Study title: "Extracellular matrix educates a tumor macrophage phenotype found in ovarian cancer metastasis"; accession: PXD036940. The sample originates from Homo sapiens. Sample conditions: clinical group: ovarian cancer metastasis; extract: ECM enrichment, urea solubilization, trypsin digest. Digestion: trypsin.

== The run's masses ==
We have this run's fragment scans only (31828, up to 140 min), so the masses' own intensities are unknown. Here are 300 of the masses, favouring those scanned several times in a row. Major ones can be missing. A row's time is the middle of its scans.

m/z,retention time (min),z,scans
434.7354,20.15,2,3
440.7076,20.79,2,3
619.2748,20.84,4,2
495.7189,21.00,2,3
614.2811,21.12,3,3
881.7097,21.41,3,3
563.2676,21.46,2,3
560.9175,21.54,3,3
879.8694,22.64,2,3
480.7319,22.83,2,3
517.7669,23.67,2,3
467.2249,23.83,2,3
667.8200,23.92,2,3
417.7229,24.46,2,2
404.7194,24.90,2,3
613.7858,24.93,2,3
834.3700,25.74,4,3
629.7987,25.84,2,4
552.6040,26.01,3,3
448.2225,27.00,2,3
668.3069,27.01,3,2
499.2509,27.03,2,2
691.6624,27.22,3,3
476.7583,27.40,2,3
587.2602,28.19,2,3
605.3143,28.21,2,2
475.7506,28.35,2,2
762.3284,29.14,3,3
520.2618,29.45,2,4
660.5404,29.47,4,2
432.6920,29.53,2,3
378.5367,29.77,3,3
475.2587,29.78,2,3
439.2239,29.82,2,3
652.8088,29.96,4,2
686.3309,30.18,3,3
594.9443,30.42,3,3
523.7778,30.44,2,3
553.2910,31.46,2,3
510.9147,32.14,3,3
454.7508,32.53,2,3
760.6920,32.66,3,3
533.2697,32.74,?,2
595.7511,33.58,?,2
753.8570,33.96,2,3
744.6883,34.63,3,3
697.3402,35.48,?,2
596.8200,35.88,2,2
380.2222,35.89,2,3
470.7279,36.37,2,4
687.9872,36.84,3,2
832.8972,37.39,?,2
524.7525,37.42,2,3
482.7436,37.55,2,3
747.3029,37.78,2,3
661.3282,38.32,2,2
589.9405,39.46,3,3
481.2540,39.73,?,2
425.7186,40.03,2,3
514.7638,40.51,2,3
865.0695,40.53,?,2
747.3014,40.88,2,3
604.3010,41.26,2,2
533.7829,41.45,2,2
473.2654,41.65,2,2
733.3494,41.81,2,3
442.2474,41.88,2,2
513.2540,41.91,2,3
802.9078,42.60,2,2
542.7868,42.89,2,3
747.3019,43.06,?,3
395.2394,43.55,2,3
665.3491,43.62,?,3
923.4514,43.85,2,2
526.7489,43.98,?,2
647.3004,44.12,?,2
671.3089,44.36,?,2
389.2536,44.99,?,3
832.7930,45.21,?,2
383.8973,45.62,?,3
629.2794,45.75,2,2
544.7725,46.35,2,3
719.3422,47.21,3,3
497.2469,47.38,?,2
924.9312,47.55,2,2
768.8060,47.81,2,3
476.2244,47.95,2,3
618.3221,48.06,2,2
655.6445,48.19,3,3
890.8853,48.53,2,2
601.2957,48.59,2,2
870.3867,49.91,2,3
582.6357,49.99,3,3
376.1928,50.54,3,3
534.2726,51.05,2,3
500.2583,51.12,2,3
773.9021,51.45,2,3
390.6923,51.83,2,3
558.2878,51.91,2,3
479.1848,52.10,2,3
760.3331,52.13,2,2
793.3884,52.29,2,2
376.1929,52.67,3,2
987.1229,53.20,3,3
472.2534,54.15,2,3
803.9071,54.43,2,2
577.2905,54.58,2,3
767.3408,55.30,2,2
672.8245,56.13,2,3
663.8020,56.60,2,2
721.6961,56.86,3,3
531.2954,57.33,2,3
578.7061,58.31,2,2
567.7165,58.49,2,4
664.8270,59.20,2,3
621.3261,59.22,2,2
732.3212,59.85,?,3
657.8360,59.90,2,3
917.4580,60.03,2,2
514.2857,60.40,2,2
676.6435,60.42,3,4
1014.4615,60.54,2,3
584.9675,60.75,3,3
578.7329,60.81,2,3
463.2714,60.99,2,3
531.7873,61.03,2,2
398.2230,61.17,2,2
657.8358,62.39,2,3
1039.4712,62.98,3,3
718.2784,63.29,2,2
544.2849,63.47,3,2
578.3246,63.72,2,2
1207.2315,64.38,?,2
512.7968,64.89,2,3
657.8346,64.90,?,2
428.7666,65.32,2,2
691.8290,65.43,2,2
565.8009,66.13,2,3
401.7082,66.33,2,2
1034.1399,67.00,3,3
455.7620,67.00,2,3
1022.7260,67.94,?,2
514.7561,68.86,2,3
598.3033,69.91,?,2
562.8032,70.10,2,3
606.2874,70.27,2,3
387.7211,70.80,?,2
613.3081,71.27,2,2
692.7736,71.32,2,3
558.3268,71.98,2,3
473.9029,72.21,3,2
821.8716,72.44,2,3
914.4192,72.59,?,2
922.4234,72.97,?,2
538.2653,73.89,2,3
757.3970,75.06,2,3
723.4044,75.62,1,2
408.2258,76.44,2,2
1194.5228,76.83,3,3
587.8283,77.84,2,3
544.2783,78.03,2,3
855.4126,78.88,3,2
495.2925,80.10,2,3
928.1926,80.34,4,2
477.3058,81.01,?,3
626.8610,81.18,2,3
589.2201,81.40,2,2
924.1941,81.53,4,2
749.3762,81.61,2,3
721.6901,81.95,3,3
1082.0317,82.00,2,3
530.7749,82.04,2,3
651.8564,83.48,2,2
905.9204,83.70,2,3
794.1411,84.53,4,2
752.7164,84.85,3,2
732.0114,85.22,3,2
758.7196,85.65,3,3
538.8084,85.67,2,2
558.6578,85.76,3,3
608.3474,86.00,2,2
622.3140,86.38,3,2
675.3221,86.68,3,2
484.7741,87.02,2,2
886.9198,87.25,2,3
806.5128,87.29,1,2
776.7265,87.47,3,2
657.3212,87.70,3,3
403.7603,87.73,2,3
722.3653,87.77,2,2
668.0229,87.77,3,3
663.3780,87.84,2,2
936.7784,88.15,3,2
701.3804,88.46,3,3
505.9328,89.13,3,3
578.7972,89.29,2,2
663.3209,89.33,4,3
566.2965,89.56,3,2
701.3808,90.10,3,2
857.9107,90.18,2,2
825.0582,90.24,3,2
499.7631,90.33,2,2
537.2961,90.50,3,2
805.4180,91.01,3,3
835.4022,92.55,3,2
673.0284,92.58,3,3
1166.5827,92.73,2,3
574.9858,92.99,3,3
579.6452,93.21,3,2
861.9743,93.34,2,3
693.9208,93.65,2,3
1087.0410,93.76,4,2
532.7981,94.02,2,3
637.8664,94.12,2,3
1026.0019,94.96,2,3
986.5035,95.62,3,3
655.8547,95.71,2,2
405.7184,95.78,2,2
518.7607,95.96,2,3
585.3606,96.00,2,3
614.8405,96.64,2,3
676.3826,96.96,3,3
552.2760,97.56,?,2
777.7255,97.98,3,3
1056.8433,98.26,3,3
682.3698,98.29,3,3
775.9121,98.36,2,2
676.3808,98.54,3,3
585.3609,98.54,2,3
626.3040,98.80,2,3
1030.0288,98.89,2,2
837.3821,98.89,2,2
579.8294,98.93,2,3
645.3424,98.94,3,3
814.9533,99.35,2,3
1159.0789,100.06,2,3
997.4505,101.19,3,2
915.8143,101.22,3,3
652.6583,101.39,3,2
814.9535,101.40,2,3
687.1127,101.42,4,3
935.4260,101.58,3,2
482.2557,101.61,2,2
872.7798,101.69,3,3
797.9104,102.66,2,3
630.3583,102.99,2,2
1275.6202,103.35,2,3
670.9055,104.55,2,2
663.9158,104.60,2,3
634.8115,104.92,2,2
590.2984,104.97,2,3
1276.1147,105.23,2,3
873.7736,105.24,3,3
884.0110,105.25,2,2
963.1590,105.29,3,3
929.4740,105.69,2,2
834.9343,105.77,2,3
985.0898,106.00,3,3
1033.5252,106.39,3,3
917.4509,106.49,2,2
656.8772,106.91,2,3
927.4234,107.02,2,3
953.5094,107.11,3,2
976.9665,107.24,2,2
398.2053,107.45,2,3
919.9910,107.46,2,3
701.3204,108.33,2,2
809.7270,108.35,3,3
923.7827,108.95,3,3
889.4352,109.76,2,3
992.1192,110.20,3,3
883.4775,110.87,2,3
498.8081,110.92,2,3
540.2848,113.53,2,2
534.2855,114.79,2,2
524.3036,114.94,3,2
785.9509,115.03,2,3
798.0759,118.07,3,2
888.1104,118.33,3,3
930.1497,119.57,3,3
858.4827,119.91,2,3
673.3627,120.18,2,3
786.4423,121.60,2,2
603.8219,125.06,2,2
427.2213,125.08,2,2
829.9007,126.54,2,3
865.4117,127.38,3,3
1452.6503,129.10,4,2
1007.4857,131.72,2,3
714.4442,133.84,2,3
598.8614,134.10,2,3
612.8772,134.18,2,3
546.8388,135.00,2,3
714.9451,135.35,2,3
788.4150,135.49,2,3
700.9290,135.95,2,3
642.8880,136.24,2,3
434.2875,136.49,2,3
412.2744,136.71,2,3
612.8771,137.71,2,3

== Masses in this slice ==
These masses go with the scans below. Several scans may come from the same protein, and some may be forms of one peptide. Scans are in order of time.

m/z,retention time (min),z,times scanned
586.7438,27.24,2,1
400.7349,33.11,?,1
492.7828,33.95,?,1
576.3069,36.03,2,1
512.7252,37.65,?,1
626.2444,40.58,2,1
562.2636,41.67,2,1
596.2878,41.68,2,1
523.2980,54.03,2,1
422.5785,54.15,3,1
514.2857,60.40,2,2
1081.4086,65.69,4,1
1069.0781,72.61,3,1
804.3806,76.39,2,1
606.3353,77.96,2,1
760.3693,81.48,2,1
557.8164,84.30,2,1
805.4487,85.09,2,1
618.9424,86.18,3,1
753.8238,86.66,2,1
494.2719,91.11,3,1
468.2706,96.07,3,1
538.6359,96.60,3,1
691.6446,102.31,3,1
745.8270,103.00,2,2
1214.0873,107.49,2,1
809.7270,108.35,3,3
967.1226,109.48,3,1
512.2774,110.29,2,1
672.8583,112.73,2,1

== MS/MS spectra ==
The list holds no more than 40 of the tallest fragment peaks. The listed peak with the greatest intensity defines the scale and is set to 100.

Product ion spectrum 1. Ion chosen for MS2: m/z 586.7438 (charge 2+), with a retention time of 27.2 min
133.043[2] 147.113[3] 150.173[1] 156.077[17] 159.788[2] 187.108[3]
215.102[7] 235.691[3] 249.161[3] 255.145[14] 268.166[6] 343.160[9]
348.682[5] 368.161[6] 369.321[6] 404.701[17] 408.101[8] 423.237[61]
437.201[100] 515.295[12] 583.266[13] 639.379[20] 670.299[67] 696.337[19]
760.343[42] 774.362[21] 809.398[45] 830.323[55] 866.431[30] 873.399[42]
Peptide: VDQC(cam)SC(cam)PAVH - 99%
Source protein: Somatomedin-B and thrombospondin type-1 domain-containing protein (SBSPON, Q8IVN8)
Annotation: [(670.299, "y6"), (423.237, "y4"), (830.323, "y7"), (156.077, "y1"), (255.145, "y2"), (583.266, "y5"), (343.160, "b3"), (408.101, "int. C(cam)SC(cam)"), (215.102, "b2"), (268.166, "int. PAV"), (187.108, "a2"), (133.043, "imm C(cam)")]

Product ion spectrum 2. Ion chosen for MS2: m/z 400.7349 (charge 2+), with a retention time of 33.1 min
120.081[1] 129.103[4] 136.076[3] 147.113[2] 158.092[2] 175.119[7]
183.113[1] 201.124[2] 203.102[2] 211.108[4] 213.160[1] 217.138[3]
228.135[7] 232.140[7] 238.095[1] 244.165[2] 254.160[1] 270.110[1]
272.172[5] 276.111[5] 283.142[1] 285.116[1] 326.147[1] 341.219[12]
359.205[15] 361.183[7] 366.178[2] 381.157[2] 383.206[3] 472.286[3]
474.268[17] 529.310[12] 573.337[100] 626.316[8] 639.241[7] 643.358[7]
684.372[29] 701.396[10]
Peptide: VQVIEGR - 99%
Source protein: Dysferlin (DYSF, O75923)
Annotation: [(573.337, "y5"), (684.372, "y6-NH3"), (474.268, "y4"), (341.219, "int. QVI"), (701.396, "y6"), (228.135, "b2"), (232.140, "y2"), (175.119, "y1"), (361.183, "y3"), (211.108, "b2-NH3"), (158.092, "y1-NH3"), (213.160, "int. VI")]

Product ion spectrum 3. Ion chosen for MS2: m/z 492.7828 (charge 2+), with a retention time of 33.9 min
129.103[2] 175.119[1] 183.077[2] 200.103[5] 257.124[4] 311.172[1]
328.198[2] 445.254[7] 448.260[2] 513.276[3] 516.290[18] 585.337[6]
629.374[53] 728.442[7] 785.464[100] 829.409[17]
Peptide: AQGVLAAQAR - 99%
Source protein: Laminin subunit beta-2 (LAMB2, P55268)
Annotation: [(785.464, "y8"), (629.374, "y6"), (516.290, "y5"), (728.442, "y7"), (445.254, "y4"), (200.103, "b2"), (257.124, "b3"), (183.077, "b2-NH3"), (175.119, "y1")]

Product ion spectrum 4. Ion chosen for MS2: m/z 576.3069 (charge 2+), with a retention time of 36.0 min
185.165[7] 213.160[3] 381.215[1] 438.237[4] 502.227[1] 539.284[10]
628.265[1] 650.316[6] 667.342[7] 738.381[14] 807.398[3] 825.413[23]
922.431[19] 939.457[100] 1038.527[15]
Peptide: IVNSAQTGSFK - 99%
Source protein: ATP synthase F(0) complex subunit g, mitochondrial (ATP5MG, O75964)
Annotation: [(939.457, "y9"), (825.413, "y8"), (922.431, "y9-NH3"), (1038.527, "y10"), (738.381, "y7"), (539.284, "y5"), (185.165, "a2"), (667.342, "y6"), (650.316, "y6-NH3"), (438.237, "y4"), (807.398, "y8-H2O"), (213.160, "b2"), (381.215, "y3")]

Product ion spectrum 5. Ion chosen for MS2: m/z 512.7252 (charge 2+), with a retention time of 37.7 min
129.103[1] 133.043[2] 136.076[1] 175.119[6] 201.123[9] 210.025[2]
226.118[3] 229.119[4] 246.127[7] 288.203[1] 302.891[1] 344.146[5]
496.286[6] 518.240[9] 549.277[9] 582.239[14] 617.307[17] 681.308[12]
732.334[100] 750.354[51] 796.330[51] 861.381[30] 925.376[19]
Peptide: VEDVMM(ox)ER - 55%; or VEDVM(ox)MER - 40%
Source protein: Laminin subunit beta-1 (LAMB1, P07942)
Annotation (first sequence): [(732.334, "y6-CH4SO"), (796.330, "y6"), (861.381, "y7-CH4SO"), (925.376, "y7"), (617.307, "y5-CH4SO"), (582.239, "y4"), (681.308, "y5"), (201.123, "a2"), (518.240, "y4-CH4SO"), (175.119, "y1"), (344.146, "b3"), (229.119, "b2")]

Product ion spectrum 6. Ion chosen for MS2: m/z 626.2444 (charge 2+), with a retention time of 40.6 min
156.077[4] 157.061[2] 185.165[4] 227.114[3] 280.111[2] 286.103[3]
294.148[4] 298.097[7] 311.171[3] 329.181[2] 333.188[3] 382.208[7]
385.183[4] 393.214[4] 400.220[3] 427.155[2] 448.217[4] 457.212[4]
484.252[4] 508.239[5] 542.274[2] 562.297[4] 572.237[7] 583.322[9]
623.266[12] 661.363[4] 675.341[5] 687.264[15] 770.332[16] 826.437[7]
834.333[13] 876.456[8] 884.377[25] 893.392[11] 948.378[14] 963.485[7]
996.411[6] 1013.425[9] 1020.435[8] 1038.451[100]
Peptide: SSENFDDYM(ox)K - 99%
Source protein: Fatty acid-binding protein, adipocyte (FABP4, P15090) (or a close relative)
Annotation: [(884.377, "y7-CH4SO"), (770.332, "y6-CH4SO"), (687.264, "y5"), (948.378, "y7"), (834.333, "y6"), (623.266, "y5-CH4SO"), (1013.425, "y8-CH4SO"), (572.237, "y4"), (508.239, "y4-CH4SO"), (457.212, "y3"), (393.214, "y3-CH4SO"), (294.148, "y2"), (286.103, "b3-H2O"), (157.061, "b2-H2O")]

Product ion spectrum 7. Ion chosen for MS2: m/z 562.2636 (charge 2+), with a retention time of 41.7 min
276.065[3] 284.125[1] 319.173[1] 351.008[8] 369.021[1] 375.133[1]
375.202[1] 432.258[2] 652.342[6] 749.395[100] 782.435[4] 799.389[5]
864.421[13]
Peptide: VC(cam)DPGYIGSR - 99%
Source protein: Laminin subunit beta-1 (LAMB1, P07942)
Annotation: [(749.395, "y7"), (864.421, "y8"), (652.342, "y6"), (276.065, "int. C(cam)D"), (432.258, "y4"), (375.202, "y7++"), (319.173, "y3"), (375.133, "b3")]

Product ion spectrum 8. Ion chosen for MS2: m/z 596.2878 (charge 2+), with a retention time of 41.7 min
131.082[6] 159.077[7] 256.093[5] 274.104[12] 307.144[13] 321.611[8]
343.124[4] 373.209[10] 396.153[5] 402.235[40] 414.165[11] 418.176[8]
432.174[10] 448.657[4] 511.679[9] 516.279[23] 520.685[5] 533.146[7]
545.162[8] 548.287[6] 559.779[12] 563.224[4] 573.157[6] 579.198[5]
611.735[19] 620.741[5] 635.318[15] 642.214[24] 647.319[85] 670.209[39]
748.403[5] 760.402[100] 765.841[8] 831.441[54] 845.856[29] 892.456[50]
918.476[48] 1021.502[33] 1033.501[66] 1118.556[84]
Peptide: SADSAIMNPASK - 99%
Source protein: Clathrin heavy chain 1 (CLTC, Q00610)
Annotation: [(760.402, "y7"), (647.319, "y6"), (1033.501, "y10"), (831.441, "y8"), (918.476, "y9"), (402.235, "y4"), (516.279, "y5"), (274.104, "b3"), (414.165, "b5-H2O"), (432.174, "b5"), (159.077, "b2"), (131.082, "a2"), (256.093, "b3-H2O"), (343.124, "b4-H2O")]

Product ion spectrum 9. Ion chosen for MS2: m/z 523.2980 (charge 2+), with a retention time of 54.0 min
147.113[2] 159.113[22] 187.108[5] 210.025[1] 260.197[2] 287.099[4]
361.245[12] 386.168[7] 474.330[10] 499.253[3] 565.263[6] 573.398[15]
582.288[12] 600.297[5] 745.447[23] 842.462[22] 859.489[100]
Peptide: SVNGDVITIK - 99%
Source protein: Fatty acid-binding protein, adipocyte (FABP4, P15090)
Annotation: [(859.489, "y8"), (745.447, "y7"), (842.462, "y8-NH3"), (159.113, "a2"), (573.398, "y5"), (361.245, "y3"), (474.330, "y4"), (386.168, "int. VNGD"), (187.108, "b2"), (287.099, "int. NGD"), (260.197, "y2"), (147.113, "y1")]

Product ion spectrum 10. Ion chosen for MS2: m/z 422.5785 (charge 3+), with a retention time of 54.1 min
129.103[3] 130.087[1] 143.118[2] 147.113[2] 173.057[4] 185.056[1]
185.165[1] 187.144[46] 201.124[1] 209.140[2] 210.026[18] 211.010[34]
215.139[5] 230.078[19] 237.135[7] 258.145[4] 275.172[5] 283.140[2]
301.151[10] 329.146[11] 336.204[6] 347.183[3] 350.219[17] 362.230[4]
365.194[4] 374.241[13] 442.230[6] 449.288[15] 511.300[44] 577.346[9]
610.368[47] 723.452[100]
Peptide: TLDGGVLVHVQK - 99%
Source protein: Fatty acid-binding protein, adipocyte (FABP4, P15090)
Annotation: [(723.452, "y6"), (610.368, "y5"), (187.144, "a2"), (511.300, "y4"), (230.078, "int. DGG"), (350.219, "int. LVH"), (449.288, "int. VLVH"), (374.241, "y3"), (329.146, "int. DGGV"), (237.135, "int. VH"), (336.204, "int. VHV"), (275.172, "y2"), (215.139, "b2"), (258.145, "y2-NH3"), (362.230, "y6++"), (173.057, "int. DG"), (365.194, "int. HVQ"), (129.103, "y1-H2O"), (147.113, "y1"), (209.140, "int. VH-CO"), (130.087, "y1-NH3")]

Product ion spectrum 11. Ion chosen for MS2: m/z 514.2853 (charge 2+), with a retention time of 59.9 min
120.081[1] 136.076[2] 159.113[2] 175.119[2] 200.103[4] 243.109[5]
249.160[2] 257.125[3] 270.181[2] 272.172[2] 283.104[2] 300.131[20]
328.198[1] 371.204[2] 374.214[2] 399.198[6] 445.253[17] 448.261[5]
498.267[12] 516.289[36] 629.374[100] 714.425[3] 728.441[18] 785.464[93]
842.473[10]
Compared with scan 3, this peptide measures about 43.00 Da heavier. Recurring here: scan 3's y1, y4, y5, y6, y7 and y8. Shifted by that mass: scan 3's b2 to 243.109, b3 to 300.131.
Peptide: (carb)-AQGVLAAQAR - 85%; or other - 15%
Source protein: Laminin subunit beta-2 (LAMB2, P55268)
Annotation: [(629.374, "y6"), (785.464, "y8"), (516.289, "y5"), (300.131, "b3"), (728.441, "y7"), (445.253, "y4"), (399.198, "b4"), (243.109, "b2"), (200.103, "int. AQ"), (175.119, "y1"), (374.214, "y3"), (270.181, "int. GVL"), (283.104, "b3-NH3"), (371.204, "a4")]

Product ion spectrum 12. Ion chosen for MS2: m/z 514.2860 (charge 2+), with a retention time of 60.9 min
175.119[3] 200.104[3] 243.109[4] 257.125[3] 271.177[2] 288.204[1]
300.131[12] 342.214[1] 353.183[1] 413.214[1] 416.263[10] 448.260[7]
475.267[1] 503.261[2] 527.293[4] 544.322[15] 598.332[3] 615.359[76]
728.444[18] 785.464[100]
Peptide: (carb)-AQGIAQGAIR - 90%
Source protein: Laminin subunit beta-2 (LAMB2, P55268)
Annotation: [(785.464, "y8"), (615.359, "y6"), (728.444, "y7"), (544.322, "y5"), (300.131, "b3"), (416.263, "y4"), (527.293, "y5-NH3"), (243.109, "b2"), (598.332, "y6-NH3"), (257.125, "int. AQG"), (200.104, "int. AQ"), (175.119, "y1"), (271.177, "y2-NH3"), (342.214, "y3-NH3"), (288.204, "y2"), (413.214, "b4")]

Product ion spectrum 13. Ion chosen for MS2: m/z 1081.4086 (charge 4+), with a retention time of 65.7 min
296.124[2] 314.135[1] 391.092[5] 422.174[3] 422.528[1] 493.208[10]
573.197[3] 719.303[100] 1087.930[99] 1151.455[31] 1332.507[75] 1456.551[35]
Peptide: C(cam)DDC(cam)ASGYFGNPSEVGGSC(cam)QPC(cam)QC(cam)HNNIDTTDPEAC(cam)DK - 60%; or other - 40%
Source protein: Laminin subunit beta-1 (LAMB1, P07942), if the peptide is right
Annotation: [(719.303, "y6"), (1087.930, "y18++"), (1332.507, "y23++"), (1151.455, "y10"), (493.208, "y4"), (391.092, "b3"), (573.197, "int. PEAC(cam)D"), (422.174, "y3"), (296.124, "int. PSE-H2O"), (314.135, "int. PSE")]

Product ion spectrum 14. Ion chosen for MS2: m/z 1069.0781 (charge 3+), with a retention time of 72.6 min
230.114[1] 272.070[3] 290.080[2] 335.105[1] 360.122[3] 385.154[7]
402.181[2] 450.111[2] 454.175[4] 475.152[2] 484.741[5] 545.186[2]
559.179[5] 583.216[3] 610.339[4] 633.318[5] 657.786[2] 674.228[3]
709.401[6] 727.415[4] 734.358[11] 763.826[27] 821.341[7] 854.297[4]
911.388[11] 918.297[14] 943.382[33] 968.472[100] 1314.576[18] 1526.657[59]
Peptide: C(cam)Q(-nh3)LC(cam)EC(cam)SGNIDP(ox)MDPDAC(cam)DPHTGQC(cam)LR - 25%; or C(cam)Q(-nh3)LC(cam)EC(cam)SGNIDPM(ox)DPDAC(cam)DPHTGQC(cam)LR - 15%; or other - 60%
Source protein: Laminin subunit beta-2 (LAMB2, P55268), if the peptide is right
Annotation (first sequence): [(968.472, "y8"), (1526.657, "y13"), (943.382, "y16++"), (763.826, "y13++"), (1314.576, "y11"), (734.358, "y6"), (821.341, "y14++"), (385.154, "b3"), (633.318, "y5"), (484.741, "y8++"), (559.179, "int. PDAC(cam)D"), (674.228, "b5"), (272.070, "b2"), (360.122, "int. DP(ox)M"), (657.786, "y11++"), (290.080, "int. C(cam)E"), (402.181, "int. QC(cam)L"), (545.186, "b4"), (475.152, "int. DP(ox)MD"), (450.111, "int. C(cam)EC(cam)")]

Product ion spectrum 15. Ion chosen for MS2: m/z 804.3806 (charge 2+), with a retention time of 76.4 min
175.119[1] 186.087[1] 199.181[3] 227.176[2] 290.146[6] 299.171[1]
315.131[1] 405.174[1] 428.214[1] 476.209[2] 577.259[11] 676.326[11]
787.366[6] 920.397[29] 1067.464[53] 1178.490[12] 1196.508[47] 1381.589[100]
Peptide: ILGQEFDEVTADDR - 99%
Source protein: Fatty acid-binding protein, adipocyte (FABP4, P15090)
Annotation: [(1381.589, "y12"), (1067.464, "y9"), (1196.508, "y10"), (920.397, "y8"), (1178.490, "y10-H2O"), (577.259, "y5"), (676.326, "y6"), (290.146, "y2"), (787.366, "y7-H2O"), (199.181, "a2"), (227.176, "b2"), (476.209, "y4"), (175.119, "y1"), (315.131, "int. GQE"), (405.174, "y3"), (428.214, "int. LGQE"), (299.171, "int. LGQ"), (186.087, "int. GQ")]

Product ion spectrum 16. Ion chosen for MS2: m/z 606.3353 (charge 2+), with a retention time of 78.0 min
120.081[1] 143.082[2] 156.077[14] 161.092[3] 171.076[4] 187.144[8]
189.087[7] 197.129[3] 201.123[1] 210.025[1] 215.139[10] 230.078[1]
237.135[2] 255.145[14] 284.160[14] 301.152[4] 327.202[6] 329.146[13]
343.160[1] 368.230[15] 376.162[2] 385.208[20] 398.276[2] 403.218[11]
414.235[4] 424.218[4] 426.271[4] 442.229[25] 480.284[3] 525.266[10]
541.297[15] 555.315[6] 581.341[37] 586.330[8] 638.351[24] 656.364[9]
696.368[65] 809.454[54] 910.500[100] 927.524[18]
Peptide: STITLDGGVLVH - 99%
Source protein: Fatty acid-binding protein, adipocyte (FABP4, P15090)
Annotation: [(910.500, "y9"), (696.368, "y7"), (809.454, "y8"), (581.341, "y6"), (385.208, "b4-H2O"), (368.230, "y3"), (156.077, "y1"), (284.160, "b3-H2O"), (255.145, "y2"), (329.146, "int. DGGV"), (403.218, "b4"), (215.139, "int. TI"), (187.144, "int. TI-CO"), (189.087, "b2"), (327.202, "int. GGVL"), (171.076, "b2-H2O"), (197.129, "int. TI-H2O"), (161.092, "a2"), (237.135, "y2-H2O"), (230.078, "int. DGG"), (343.160, "int. LDGG")]

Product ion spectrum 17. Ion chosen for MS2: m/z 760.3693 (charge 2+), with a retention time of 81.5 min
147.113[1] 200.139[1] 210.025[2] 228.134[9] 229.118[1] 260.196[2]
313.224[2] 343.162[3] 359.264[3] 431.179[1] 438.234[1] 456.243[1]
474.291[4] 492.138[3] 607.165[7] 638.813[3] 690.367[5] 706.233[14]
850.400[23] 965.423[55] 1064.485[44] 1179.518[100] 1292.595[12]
Peptide: GGLLDVDC(cam)SEDVIK - 99%
Source protein: Clathrin heavy chain 1 (CLTC, Q00610)
Annotation: [(1179.518, "y10"), (965.423, "y8"), (1064.485, "y9"), (850.400, "y7"), (1292.595, "y11"), (228.134, "b3"), (690.367, "y6"), (474.291, "y4"), (492.138, "int. DC(cam)SE"), (359.264, "y3"), (260.196, "y2"), (438.234, "b5-H2O"), (431.179, "int. SEDV"), (229.118, "int. LD"), (456.243, "b5"), (147.113, "y1"), (200.139, "a3")]

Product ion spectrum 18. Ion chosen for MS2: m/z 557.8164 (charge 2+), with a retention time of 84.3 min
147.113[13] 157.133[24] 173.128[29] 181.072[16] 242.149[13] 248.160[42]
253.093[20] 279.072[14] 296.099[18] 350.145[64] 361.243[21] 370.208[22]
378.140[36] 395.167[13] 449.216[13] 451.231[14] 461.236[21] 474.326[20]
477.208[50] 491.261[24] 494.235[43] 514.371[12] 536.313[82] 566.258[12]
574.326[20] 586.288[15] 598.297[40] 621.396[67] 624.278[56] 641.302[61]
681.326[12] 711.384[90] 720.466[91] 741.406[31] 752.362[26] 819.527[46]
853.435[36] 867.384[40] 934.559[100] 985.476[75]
Peptide: (carb)-HDVVFLITK - 90%
Source protein: Clathrin heavy chain 1 (CLTC, Q00610)
Annotation: [(934.559, "y8"), (720.466, "y6"), (621.396, "y5"), (641.302, "b5"), (819.527, "y7"), (494.235, "b4"), (248.160, "y2"), (461.236, "int. DVVF"), (361.243, "y3"), (474.326, "y4"), (296.099, "b2"), (181.072, "b1"), (395.167, "b3"), (147.113, "y1")]

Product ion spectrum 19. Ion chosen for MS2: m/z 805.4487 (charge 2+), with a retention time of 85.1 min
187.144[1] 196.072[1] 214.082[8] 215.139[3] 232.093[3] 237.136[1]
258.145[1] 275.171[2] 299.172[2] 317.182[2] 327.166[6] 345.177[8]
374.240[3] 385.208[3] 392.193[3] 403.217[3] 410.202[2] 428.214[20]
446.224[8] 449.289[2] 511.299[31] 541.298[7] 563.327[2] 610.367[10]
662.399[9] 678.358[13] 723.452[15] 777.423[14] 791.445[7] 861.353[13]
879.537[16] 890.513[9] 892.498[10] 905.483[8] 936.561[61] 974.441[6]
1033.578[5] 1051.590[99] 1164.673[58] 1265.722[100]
Compared with scan 10, this peptide measures about 344.17 Da heavier. Recurring here: scan 10's y2, y3, y4, y5 and y6.
Peptide: (carb)-STITLDGGVLVHVQK - 90%
Source protein: Fatty acid-binding protein, adipocyte (FABP4, P15090)
Annotation: [(1265.722, "y12"), (1051.590, "y10"), (936.561, "y9"), (1164.673, "y11"), (511.299, "y4"), (428.214, "b4-H2O"), (879.537, "y8"), (723.452, "y6"), (610.367, "y5"), (446.224, "b4"), (214.082, "b2-H2O"), (345.177, "b3"), (541.298, "b5-H2O"), (327.166, "b3-H2O"), (1033.578, "y10-H2O"), (374.240, "y3"), (232.093, "b2"), (215.139, "int. TI"), (317.182, "a3"), (275.171, "y2"), (449.289, "int. VLVH"), (187.144, "int. TI-CO"), (258.145, "y2-NH3"), (237.136, "int. VH")]

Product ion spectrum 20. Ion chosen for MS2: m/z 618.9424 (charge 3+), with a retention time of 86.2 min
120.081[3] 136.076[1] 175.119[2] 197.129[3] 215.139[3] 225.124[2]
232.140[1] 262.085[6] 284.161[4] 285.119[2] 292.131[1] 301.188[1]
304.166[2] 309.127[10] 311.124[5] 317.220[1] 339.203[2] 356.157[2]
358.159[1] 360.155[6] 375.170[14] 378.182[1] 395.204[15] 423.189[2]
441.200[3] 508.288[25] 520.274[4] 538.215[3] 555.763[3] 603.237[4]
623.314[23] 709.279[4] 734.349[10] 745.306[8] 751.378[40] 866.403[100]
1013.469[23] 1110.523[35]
Peptide: ELDTDGNPFDQDIYGR - 99%
Source protein: Serpin H1 (SERPINH1, P50454)
Annotation: [(866.403, "y7"), (751.378, "y6"), (1110.523, "y9"), (508.288, "y4"), (623.314, "y5"), (1013.469, "y8"), (395.204, "y3"), (734.349, "y6-NH3"), (745.306, "b7"), (360.155, "int. PFD"), (120.081, "imm F"), (555.763, "y9++"), (215.139, "a2"), (441.200, "b4-H2O"), (225.124, "b2-H2O"), (175.119, "y1"), (232.140, "y2"), (378.182, "y3-NH3"), (136.076, "imm Y"), (358.159, "b3")]

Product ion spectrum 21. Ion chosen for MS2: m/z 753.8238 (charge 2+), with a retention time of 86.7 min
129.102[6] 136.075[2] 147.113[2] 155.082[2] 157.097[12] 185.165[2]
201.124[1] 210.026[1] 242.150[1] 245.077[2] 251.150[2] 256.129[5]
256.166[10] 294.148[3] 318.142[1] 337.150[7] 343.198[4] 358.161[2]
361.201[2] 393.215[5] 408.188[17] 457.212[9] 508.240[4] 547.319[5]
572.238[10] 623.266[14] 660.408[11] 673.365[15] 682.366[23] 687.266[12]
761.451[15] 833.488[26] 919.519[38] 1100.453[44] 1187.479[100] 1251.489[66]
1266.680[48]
Compared with scan 6, the neutral mass is about 255.16 Da heavier. Recurring here: scan 6's y2, y3, y4 and y5.
Peptide: (carb)-LVSSENFDDYM(ox)K - 90%
Source protein: Fatty acid-binding protein, adipocyte (FABP4, P15090) (or a close relative)
Annotation: [(1187.479, "y10-CH4SO"), (1251.489, "y10"), (1100.453, "y9-CH4SO"), (623.266, "y5-CH4SO"), (687.266, "y5"), (157.097, "b1"), (256.166, "b2"), (572.238, "y4"), (457.212, "y3"), (129.102, "a1"), (393.215, "y3-CH4SO"), (508.240, "y4-CH4SO"), (343.198, "b3"), (294.148, "y2"), (147.113, "y1"), (136.075, "imm Y")]

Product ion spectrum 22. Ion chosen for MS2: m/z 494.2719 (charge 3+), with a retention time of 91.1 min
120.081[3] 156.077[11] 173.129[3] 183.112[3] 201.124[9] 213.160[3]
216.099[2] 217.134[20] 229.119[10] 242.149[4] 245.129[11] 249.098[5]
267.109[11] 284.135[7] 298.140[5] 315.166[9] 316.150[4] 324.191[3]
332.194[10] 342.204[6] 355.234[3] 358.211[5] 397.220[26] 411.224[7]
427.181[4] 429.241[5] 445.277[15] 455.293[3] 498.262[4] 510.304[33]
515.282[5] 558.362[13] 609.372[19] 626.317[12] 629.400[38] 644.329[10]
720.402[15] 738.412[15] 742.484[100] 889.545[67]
Peptide: VESLSQVEVILQH - 99%
Source protein: Laminin subunit beta-1 (LAMB1, P07942)
Annotation: [(510.304, "y4"), (397.220, "y3"), (609.372, "y5"), (738.412, "y6"), (720.402, "y6-H2O"), (626.317, "b6-H2O"), (267.109, "y2-NH3"), (156.077, "y1"), (229.119, "b2"), (644.329, "b6"), (315.166, "int. SQV"), (201.124, "a2"), (411.224, "b4-H2O"), (284.135, "y2"), (342.204, "int. EVI"), (298.140, "b3-H2O"), (316.150, "b3"), (355.234, "int. ILQ"), (324.191, "int. EVI-H2O")]

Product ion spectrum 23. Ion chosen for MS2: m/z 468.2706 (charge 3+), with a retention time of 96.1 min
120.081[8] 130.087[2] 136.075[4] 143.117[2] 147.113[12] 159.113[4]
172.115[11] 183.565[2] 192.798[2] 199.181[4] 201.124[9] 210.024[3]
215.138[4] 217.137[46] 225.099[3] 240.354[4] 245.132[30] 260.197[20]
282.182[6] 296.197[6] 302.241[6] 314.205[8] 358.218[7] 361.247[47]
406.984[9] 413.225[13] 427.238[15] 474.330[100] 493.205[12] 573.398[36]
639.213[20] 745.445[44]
Relative to scan 9, this peptide measures about 357.21 Da heavier. The peaks in common include scan 9's y1, y2, y3, y4, y5 and y7.
Peptide: MIISVNGDVITIK - 99%
Source protein: Fatty acid-binding protein, adipocyte (FABP4, P15090)
Annotation: [(474.330, "y4"), (361.247, "y3"), (217.137, "a2"), (745.445, "y7"), (573.398, "y5"), (245.132, "b2"), (260.197, "y2"), (427.238, "b4-H2O"), (147.113, "y1"), (201.124, "int. IS"), (314.205, "int. IIS"), (358.218, "b3"), (296.197, "int. IIS-H2O"), (215.138, "int. IT"), (130.087, "y1-NH3")]

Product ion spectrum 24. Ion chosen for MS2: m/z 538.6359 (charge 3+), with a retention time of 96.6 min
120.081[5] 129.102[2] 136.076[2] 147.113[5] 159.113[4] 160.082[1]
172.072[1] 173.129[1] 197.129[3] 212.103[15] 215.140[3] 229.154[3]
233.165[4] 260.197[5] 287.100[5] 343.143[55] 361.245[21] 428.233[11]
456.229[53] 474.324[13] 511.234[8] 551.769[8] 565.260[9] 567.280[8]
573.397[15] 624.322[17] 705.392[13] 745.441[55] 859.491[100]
Relative to scan 23, the neutral mass is about 211.10 Da heavier. The peaks in common include that scan's y1, y2, y3, y4, y5 and y7. Moved by the same mass: that scan's b2 to 456.229 (b4 here).
Peptide: PNMIISVNGDVITIK - 99%
Source protein: Fatty acid-binding protein, adipocyte (FABP4, P15090)
Annotation: [(859.491, "y8"), (745.441, "y7"), (343.143, "b3"), (456.229, "b4"), (361.245, "y3"), (212.103, "b2"), (573.397, "y5"), (474.324, "y4"), (428.233, "a4"), (260.197, "y2"), (287.100, "int. NGD"), (147.113, "y1"), (229.154, "y4-NH3++"), (197.129, "int. IT-H2O"), (215.140, "int. IT"), (129.102, "y1-H2O"), (172.072, "int. NG")]

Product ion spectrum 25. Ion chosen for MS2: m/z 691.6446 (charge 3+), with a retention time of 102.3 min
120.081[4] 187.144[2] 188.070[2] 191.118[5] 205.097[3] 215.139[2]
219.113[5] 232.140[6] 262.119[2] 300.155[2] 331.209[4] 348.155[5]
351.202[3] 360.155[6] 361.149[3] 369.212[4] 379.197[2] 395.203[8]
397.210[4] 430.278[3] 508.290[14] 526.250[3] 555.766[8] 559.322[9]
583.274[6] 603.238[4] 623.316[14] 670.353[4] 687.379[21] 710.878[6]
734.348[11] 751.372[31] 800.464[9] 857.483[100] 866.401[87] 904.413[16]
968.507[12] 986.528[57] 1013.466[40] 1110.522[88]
Against scan 20, this peptide measures about 218.11 Da heavier. The peaks in common include that scan's y3, y4, y5, y6, y7, y8, y9 and y9++.
Peptide: AFELDTDGNPFDQDIYGR - 99%
Source protein: Serpin H1 (SERPINH1, P50454)
Annotation: [(1110.522, "y9"), (866.401, "y7"), (1013.466, "y8"), (751.372, "y6"), (623.316, "y5"), (508.290, "y4"), (734.348, "y6-NH3"), (555.766, "y9++"), (395.203, "y3"), (232.140, "y2"), (360.155, "int. PFD"), (191.118, "a2"), (219.113, "b2"), (348.155, "b3"), (603.238, "int. PFDQD"), (120.081, "imm F")]

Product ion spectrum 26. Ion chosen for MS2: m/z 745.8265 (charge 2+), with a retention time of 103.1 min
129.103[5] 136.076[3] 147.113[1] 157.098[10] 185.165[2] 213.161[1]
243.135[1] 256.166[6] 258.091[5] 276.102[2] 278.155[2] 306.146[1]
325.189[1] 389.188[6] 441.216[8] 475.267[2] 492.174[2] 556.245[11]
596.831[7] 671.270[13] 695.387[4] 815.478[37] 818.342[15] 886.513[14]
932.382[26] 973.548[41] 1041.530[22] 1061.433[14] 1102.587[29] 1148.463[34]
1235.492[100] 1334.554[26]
Compared with scan 21, this peptide measures about 15.99 Da lighter. Shared peaks include that scan's b1, b2 and y1. Moved by the same mass: that scan's y2 to 278.155, y3 to 441.216, y4 to 556.245, y5 to 671.270, y10 to 1235.492.
Peptide: (carb)-LVSSENFDDYMK - 85%; or other - 15%
Source protein: Fatty acid-binding protein, adipocyte (FABP4, P15090) (or a close relative)
Annotation: [(1235.492, "y10"), (1148.463, "y9"), (1334.554, "y11"), (932.382, "y7"), (818.342, "y6"), (1061.433, "y8"), (671.270, "y5"), (556.245, "y4"), (157.098, "b1"), (441.216, "y3"), (256.166, "b2"), (129.103, "a1"), (136.076, "imm Y"), (492.174, "int. NFDD"), (278.155, "y2"), (147.113, "y1"), (325.189, "b3-H2O")]

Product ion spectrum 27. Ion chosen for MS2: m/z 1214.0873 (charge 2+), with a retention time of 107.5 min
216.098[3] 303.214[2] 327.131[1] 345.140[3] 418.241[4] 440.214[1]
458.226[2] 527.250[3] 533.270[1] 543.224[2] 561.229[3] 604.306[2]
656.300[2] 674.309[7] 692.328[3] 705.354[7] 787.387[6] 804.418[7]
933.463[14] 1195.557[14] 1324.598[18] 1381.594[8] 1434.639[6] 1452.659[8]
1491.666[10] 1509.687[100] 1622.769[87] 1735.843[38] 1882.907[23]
Peptide: NTEISFILGQEFDEVTADDRK - 99%
Source protein: Fatty acid-binding protein, adipocyte (FABP4, P15090)
Annotation: [(1509.687, "y13"), (1622.769, "y14"), (1735.843, "y15"), (1882.907, "y16"), (1324.598, "y11"), (933.463, "y8"), (1195.557, "y10"), (1491.666, "y13-H2O"), (1452.659, "y12"), (674.309, "b6-H2O"), (804.418, "y7"), (705.354, "y6"), (1434.639, "y12-H2O"), (418.241, "y3"), (692.328, "b6"), (216.098, "b2"), (345.140, "b3"), (527.250, "b5-H2O"), (458.226, "b4"), (303.214, "y2"), (604.306, "y5"), (327.131, "b3-H2O"), (533.270, "y4"), (440.214, "b4-H2O")]

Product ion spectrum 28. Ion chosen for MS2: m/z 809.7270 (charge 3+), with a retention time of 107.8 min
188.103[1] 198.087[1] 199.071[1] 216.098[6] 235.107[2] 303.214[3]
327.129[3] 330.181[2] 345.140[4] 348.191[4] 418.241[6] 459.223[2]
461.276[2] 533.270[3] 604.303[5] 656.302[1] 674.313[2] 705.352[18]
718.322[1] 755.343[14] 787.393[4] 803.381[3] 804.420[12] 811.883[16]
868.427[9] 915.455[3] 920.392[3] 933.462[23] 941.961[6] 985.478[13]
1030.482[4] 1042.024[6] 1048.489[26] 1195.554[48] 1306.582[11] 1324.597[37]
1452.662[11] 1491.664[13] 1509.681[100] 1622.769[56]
Same neutral mass as scan 27, at another charge and at about the same time. Shared peaks include scan 27's y6, y7, y8, y10, y11, y12, y13 and y14.
Peptide: NTEISFILGQEFDEVTADDRK - 99%
Source protein: Fatty acid-binding protein, adipocyte (FABP4, P15090)
Annotation: [(1509.681, "y13"), (1622.769, "y14"), (1195.554, "y10"), (1324.597, "y11"), (1048.489, "y9"), (933.462, "y8"), (705.352, "y6"), (811.883, "y14++"), (755.343, "y13++"), (985.478, "y17++"), (1491.664, "y13-H2O"), (804.420, "y7"), (1452.662, "y12"), (1306.582, "y11-H2O"), (868.427, "y15++"), (418.241, "y3"), (1042.024, "y18++"), (216.098, "b2"), (941.961, "y16++"), (604.303, "y5"), (348.191, "int. ISF"), (787.393, "b7-H2O"), (345.140, "b3"), (1030.482, "y9-H2O"), (327.129, "b3-H2O"), (915.455, "y8-H2O"), (533.270, "y4"), (303.214, "y2"), (674.313, "b6-H2O"), (235.107, "int. SF"), (330.181, "int. ISF-H2O"), (461.276, "int. ISFI"), (718.322, "y12-NH3++"), (188.103, "a2"), (198.087, "b2-H2O"), (199.071, "b2-NH3")]

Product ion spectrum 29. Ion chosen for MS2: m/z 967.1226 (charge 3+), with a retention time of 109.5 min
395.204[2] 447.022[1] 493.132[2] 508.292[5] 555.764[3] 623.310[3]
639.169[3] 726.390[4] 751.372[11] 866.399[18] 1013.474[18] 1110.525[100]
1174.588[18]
Relative to scan 25, this peptide measures about 826.43 Da heavier. The peaks in common include that scan's y3, y4, y5, y6, y7, y8, y9 and y9++. Moved by the same mass: that scan's b3 to 1174.588 (b11 here).
Peptide: LASVFHATAFELDTDGNPFDQDIYGR - 90%
Source protein: Serpin H1 (SERPINH1, P50454)
Annotation: [(1110.525, "y9"), (866.399, "y7"), (1013.474, "y8"), (1174.588, "b11"), (751.372, "y6"), (508.292, "y4"), (726.390, "b7"), (623.310, "y5"), (555.764, "y9++"), (395.204, "y3")]

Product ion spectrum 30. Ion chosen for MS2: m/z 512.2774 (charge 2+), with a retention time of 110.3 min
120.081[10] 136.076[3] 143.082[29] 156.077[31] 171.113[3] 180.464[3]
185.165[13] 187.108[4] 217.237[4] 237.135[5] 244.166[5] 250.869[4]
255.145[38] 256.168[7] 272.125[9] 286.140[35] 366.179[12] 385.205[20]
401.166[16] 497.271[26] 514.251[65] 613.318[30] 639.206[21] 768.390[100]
Peptide: unknown

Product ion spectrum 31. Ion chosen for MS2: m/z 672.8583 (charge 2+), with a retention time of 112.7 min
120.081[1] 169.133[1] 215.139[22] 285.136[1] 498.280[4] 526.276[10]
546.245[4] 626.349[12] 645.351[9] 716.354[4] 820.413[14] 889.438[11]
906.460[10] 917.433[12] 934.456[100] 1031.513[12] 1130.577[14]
Peptide: FAGLHFFNPVPV - 90%
Source protein: Hydroxyacyl-coenzyme A dehydrogenase, mitochondrial (HADH, Q16836)
Annotation: [(934.456, "b8"), (215.139, "y2"), (820.413, "b7"), (1130.577, "b10"), (917.433, "b8-NH3"), (1031.513, "b9"), (906.460, "a8"), (526.276, "b5"), (546.245, "int. HFFN"), (498.280, "a5"), (120.081, "imm F"), (285.136, "int. HF")]

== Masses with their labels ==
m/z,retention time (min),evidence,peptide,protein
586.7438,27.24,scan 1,VDQC(cam)SC(cam)PAVH,SBSPON
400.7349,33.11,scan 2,VQVIEGR,DYSF
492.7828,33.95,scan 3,AQGVLAAQAR,LAMB2
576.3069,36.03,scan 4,IVNSAQTGSFK,ATP5MG
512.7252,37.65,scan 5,VEDVMM(ox)ER (site uncertain),LAMB1
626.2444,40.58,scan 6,SSENFDDYM(ox)K,FABP4 (or a close relative)
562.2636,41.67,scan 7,VC(cam)DPGYIGSR,LAMB1
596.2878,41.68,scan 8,SADSAIMNPASK,CLTC
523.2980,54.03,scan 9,SVNGDVITIK,FABP4
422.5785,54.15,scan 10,TLDGGVLVHVQK,FABP4
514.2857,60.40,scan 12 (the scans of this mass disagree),(carb)-AQGIAQGAIR,LAMB2
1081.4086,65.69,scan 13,C(cam)DDC(cam)ASGYFGNPSEVGGSC(cam)QPC(cam)QC(cam)HNNIDTTDPEAC(cam)DK (uncertain),"LAMB1, if the peptide is right"
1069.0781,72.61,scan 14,C(cam)Q(-nh3)LC(cam)EC(cam)SGNIDP(ox)MDPDAC(cam)DPHTGQC(cam)LR (only a guess),"LAMB2, if the peptide is right"
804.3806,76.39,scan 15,ILGQEFDEVTADDR,FABP4
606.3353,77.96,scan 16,STITLDGGVLVH,FABP4
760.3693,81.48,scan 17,GGLLDVDC(cam)SEDVIK,CLTC
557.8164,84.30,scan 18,(carb)-HDVVFLITK,CLTC
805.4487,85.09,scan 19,(carb)-STITLDGGVLVHVQK,FABP4
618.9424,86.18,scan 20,ELDTDGNPFDQDIYGR,SERPINH1
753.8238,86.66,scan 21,(carb)-LVSSENFDDYM(ox)K,FABP4 (or a close relative)
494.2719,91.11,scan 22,VESLSQVEVILQH,LAMB1
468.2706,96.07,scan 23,MIISVNGDVITIK,FABP4
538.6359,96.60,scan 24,PNMIISVNGDVITIK,FABP4
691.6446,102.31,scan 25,AFELDTDGNPFDQDIYGR,SERPINH1
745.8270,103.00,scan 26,(carb)-LVSSENFDDYMK,FABP4 (or a close relative)
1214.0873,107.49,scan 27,NTEISFILGQEFDEVTADDRK,FABP4
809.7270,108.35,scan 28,NTEISFILGQEFDEVTADDRK,FABP4
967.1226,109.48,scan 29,LASVFHATAFELDTDGNPFDQDIYGR,SERPINH1
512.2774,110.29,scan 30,unlabelled,-
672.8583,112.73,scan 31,FAGLHFFNPVPV,HADH

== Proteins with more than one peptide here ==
- Scans 3, 11 and 12: 2 peptides of Laminin subunit beta-2 (LAMB2, P55268). These scans cover residues 1617-1626 and 1721-1730 of its 1798 residues. Scan 14 may belong here too.
- Scans 5, 7 and 22: 3 peptides of Laminin subunit beta-1 (LAMB1, P07942). These scans cover residues 945-954, 1356-1363 and 1551-1563 of its 1786 residues. Scan 13 may belong here too.
- Scans 6, 9, 10, 15, 16, 19, 21, 23, 24, 26, 27 and 28: 10 peptides of Fatty acid-binding protein, adipocyte (FABP4, P15090). These scans cover residues 11-22, 39-53, 60-80 and 83-97 of its 132 residues. 2 of the peptides could also come from a close relative.
- Scans 8, 17 and 18: 3 peptides of Clathrin heavy chain 1 (CLTC, Q00610). These scans cover residues 67-78, 270-278 and 817-830 of its 1675 residues.
- Scans 20, 25 and 29: 3 peptides of Serpin H1 (SERPINH1, P50454). These scans cover residues 348-373 of its 418 residues.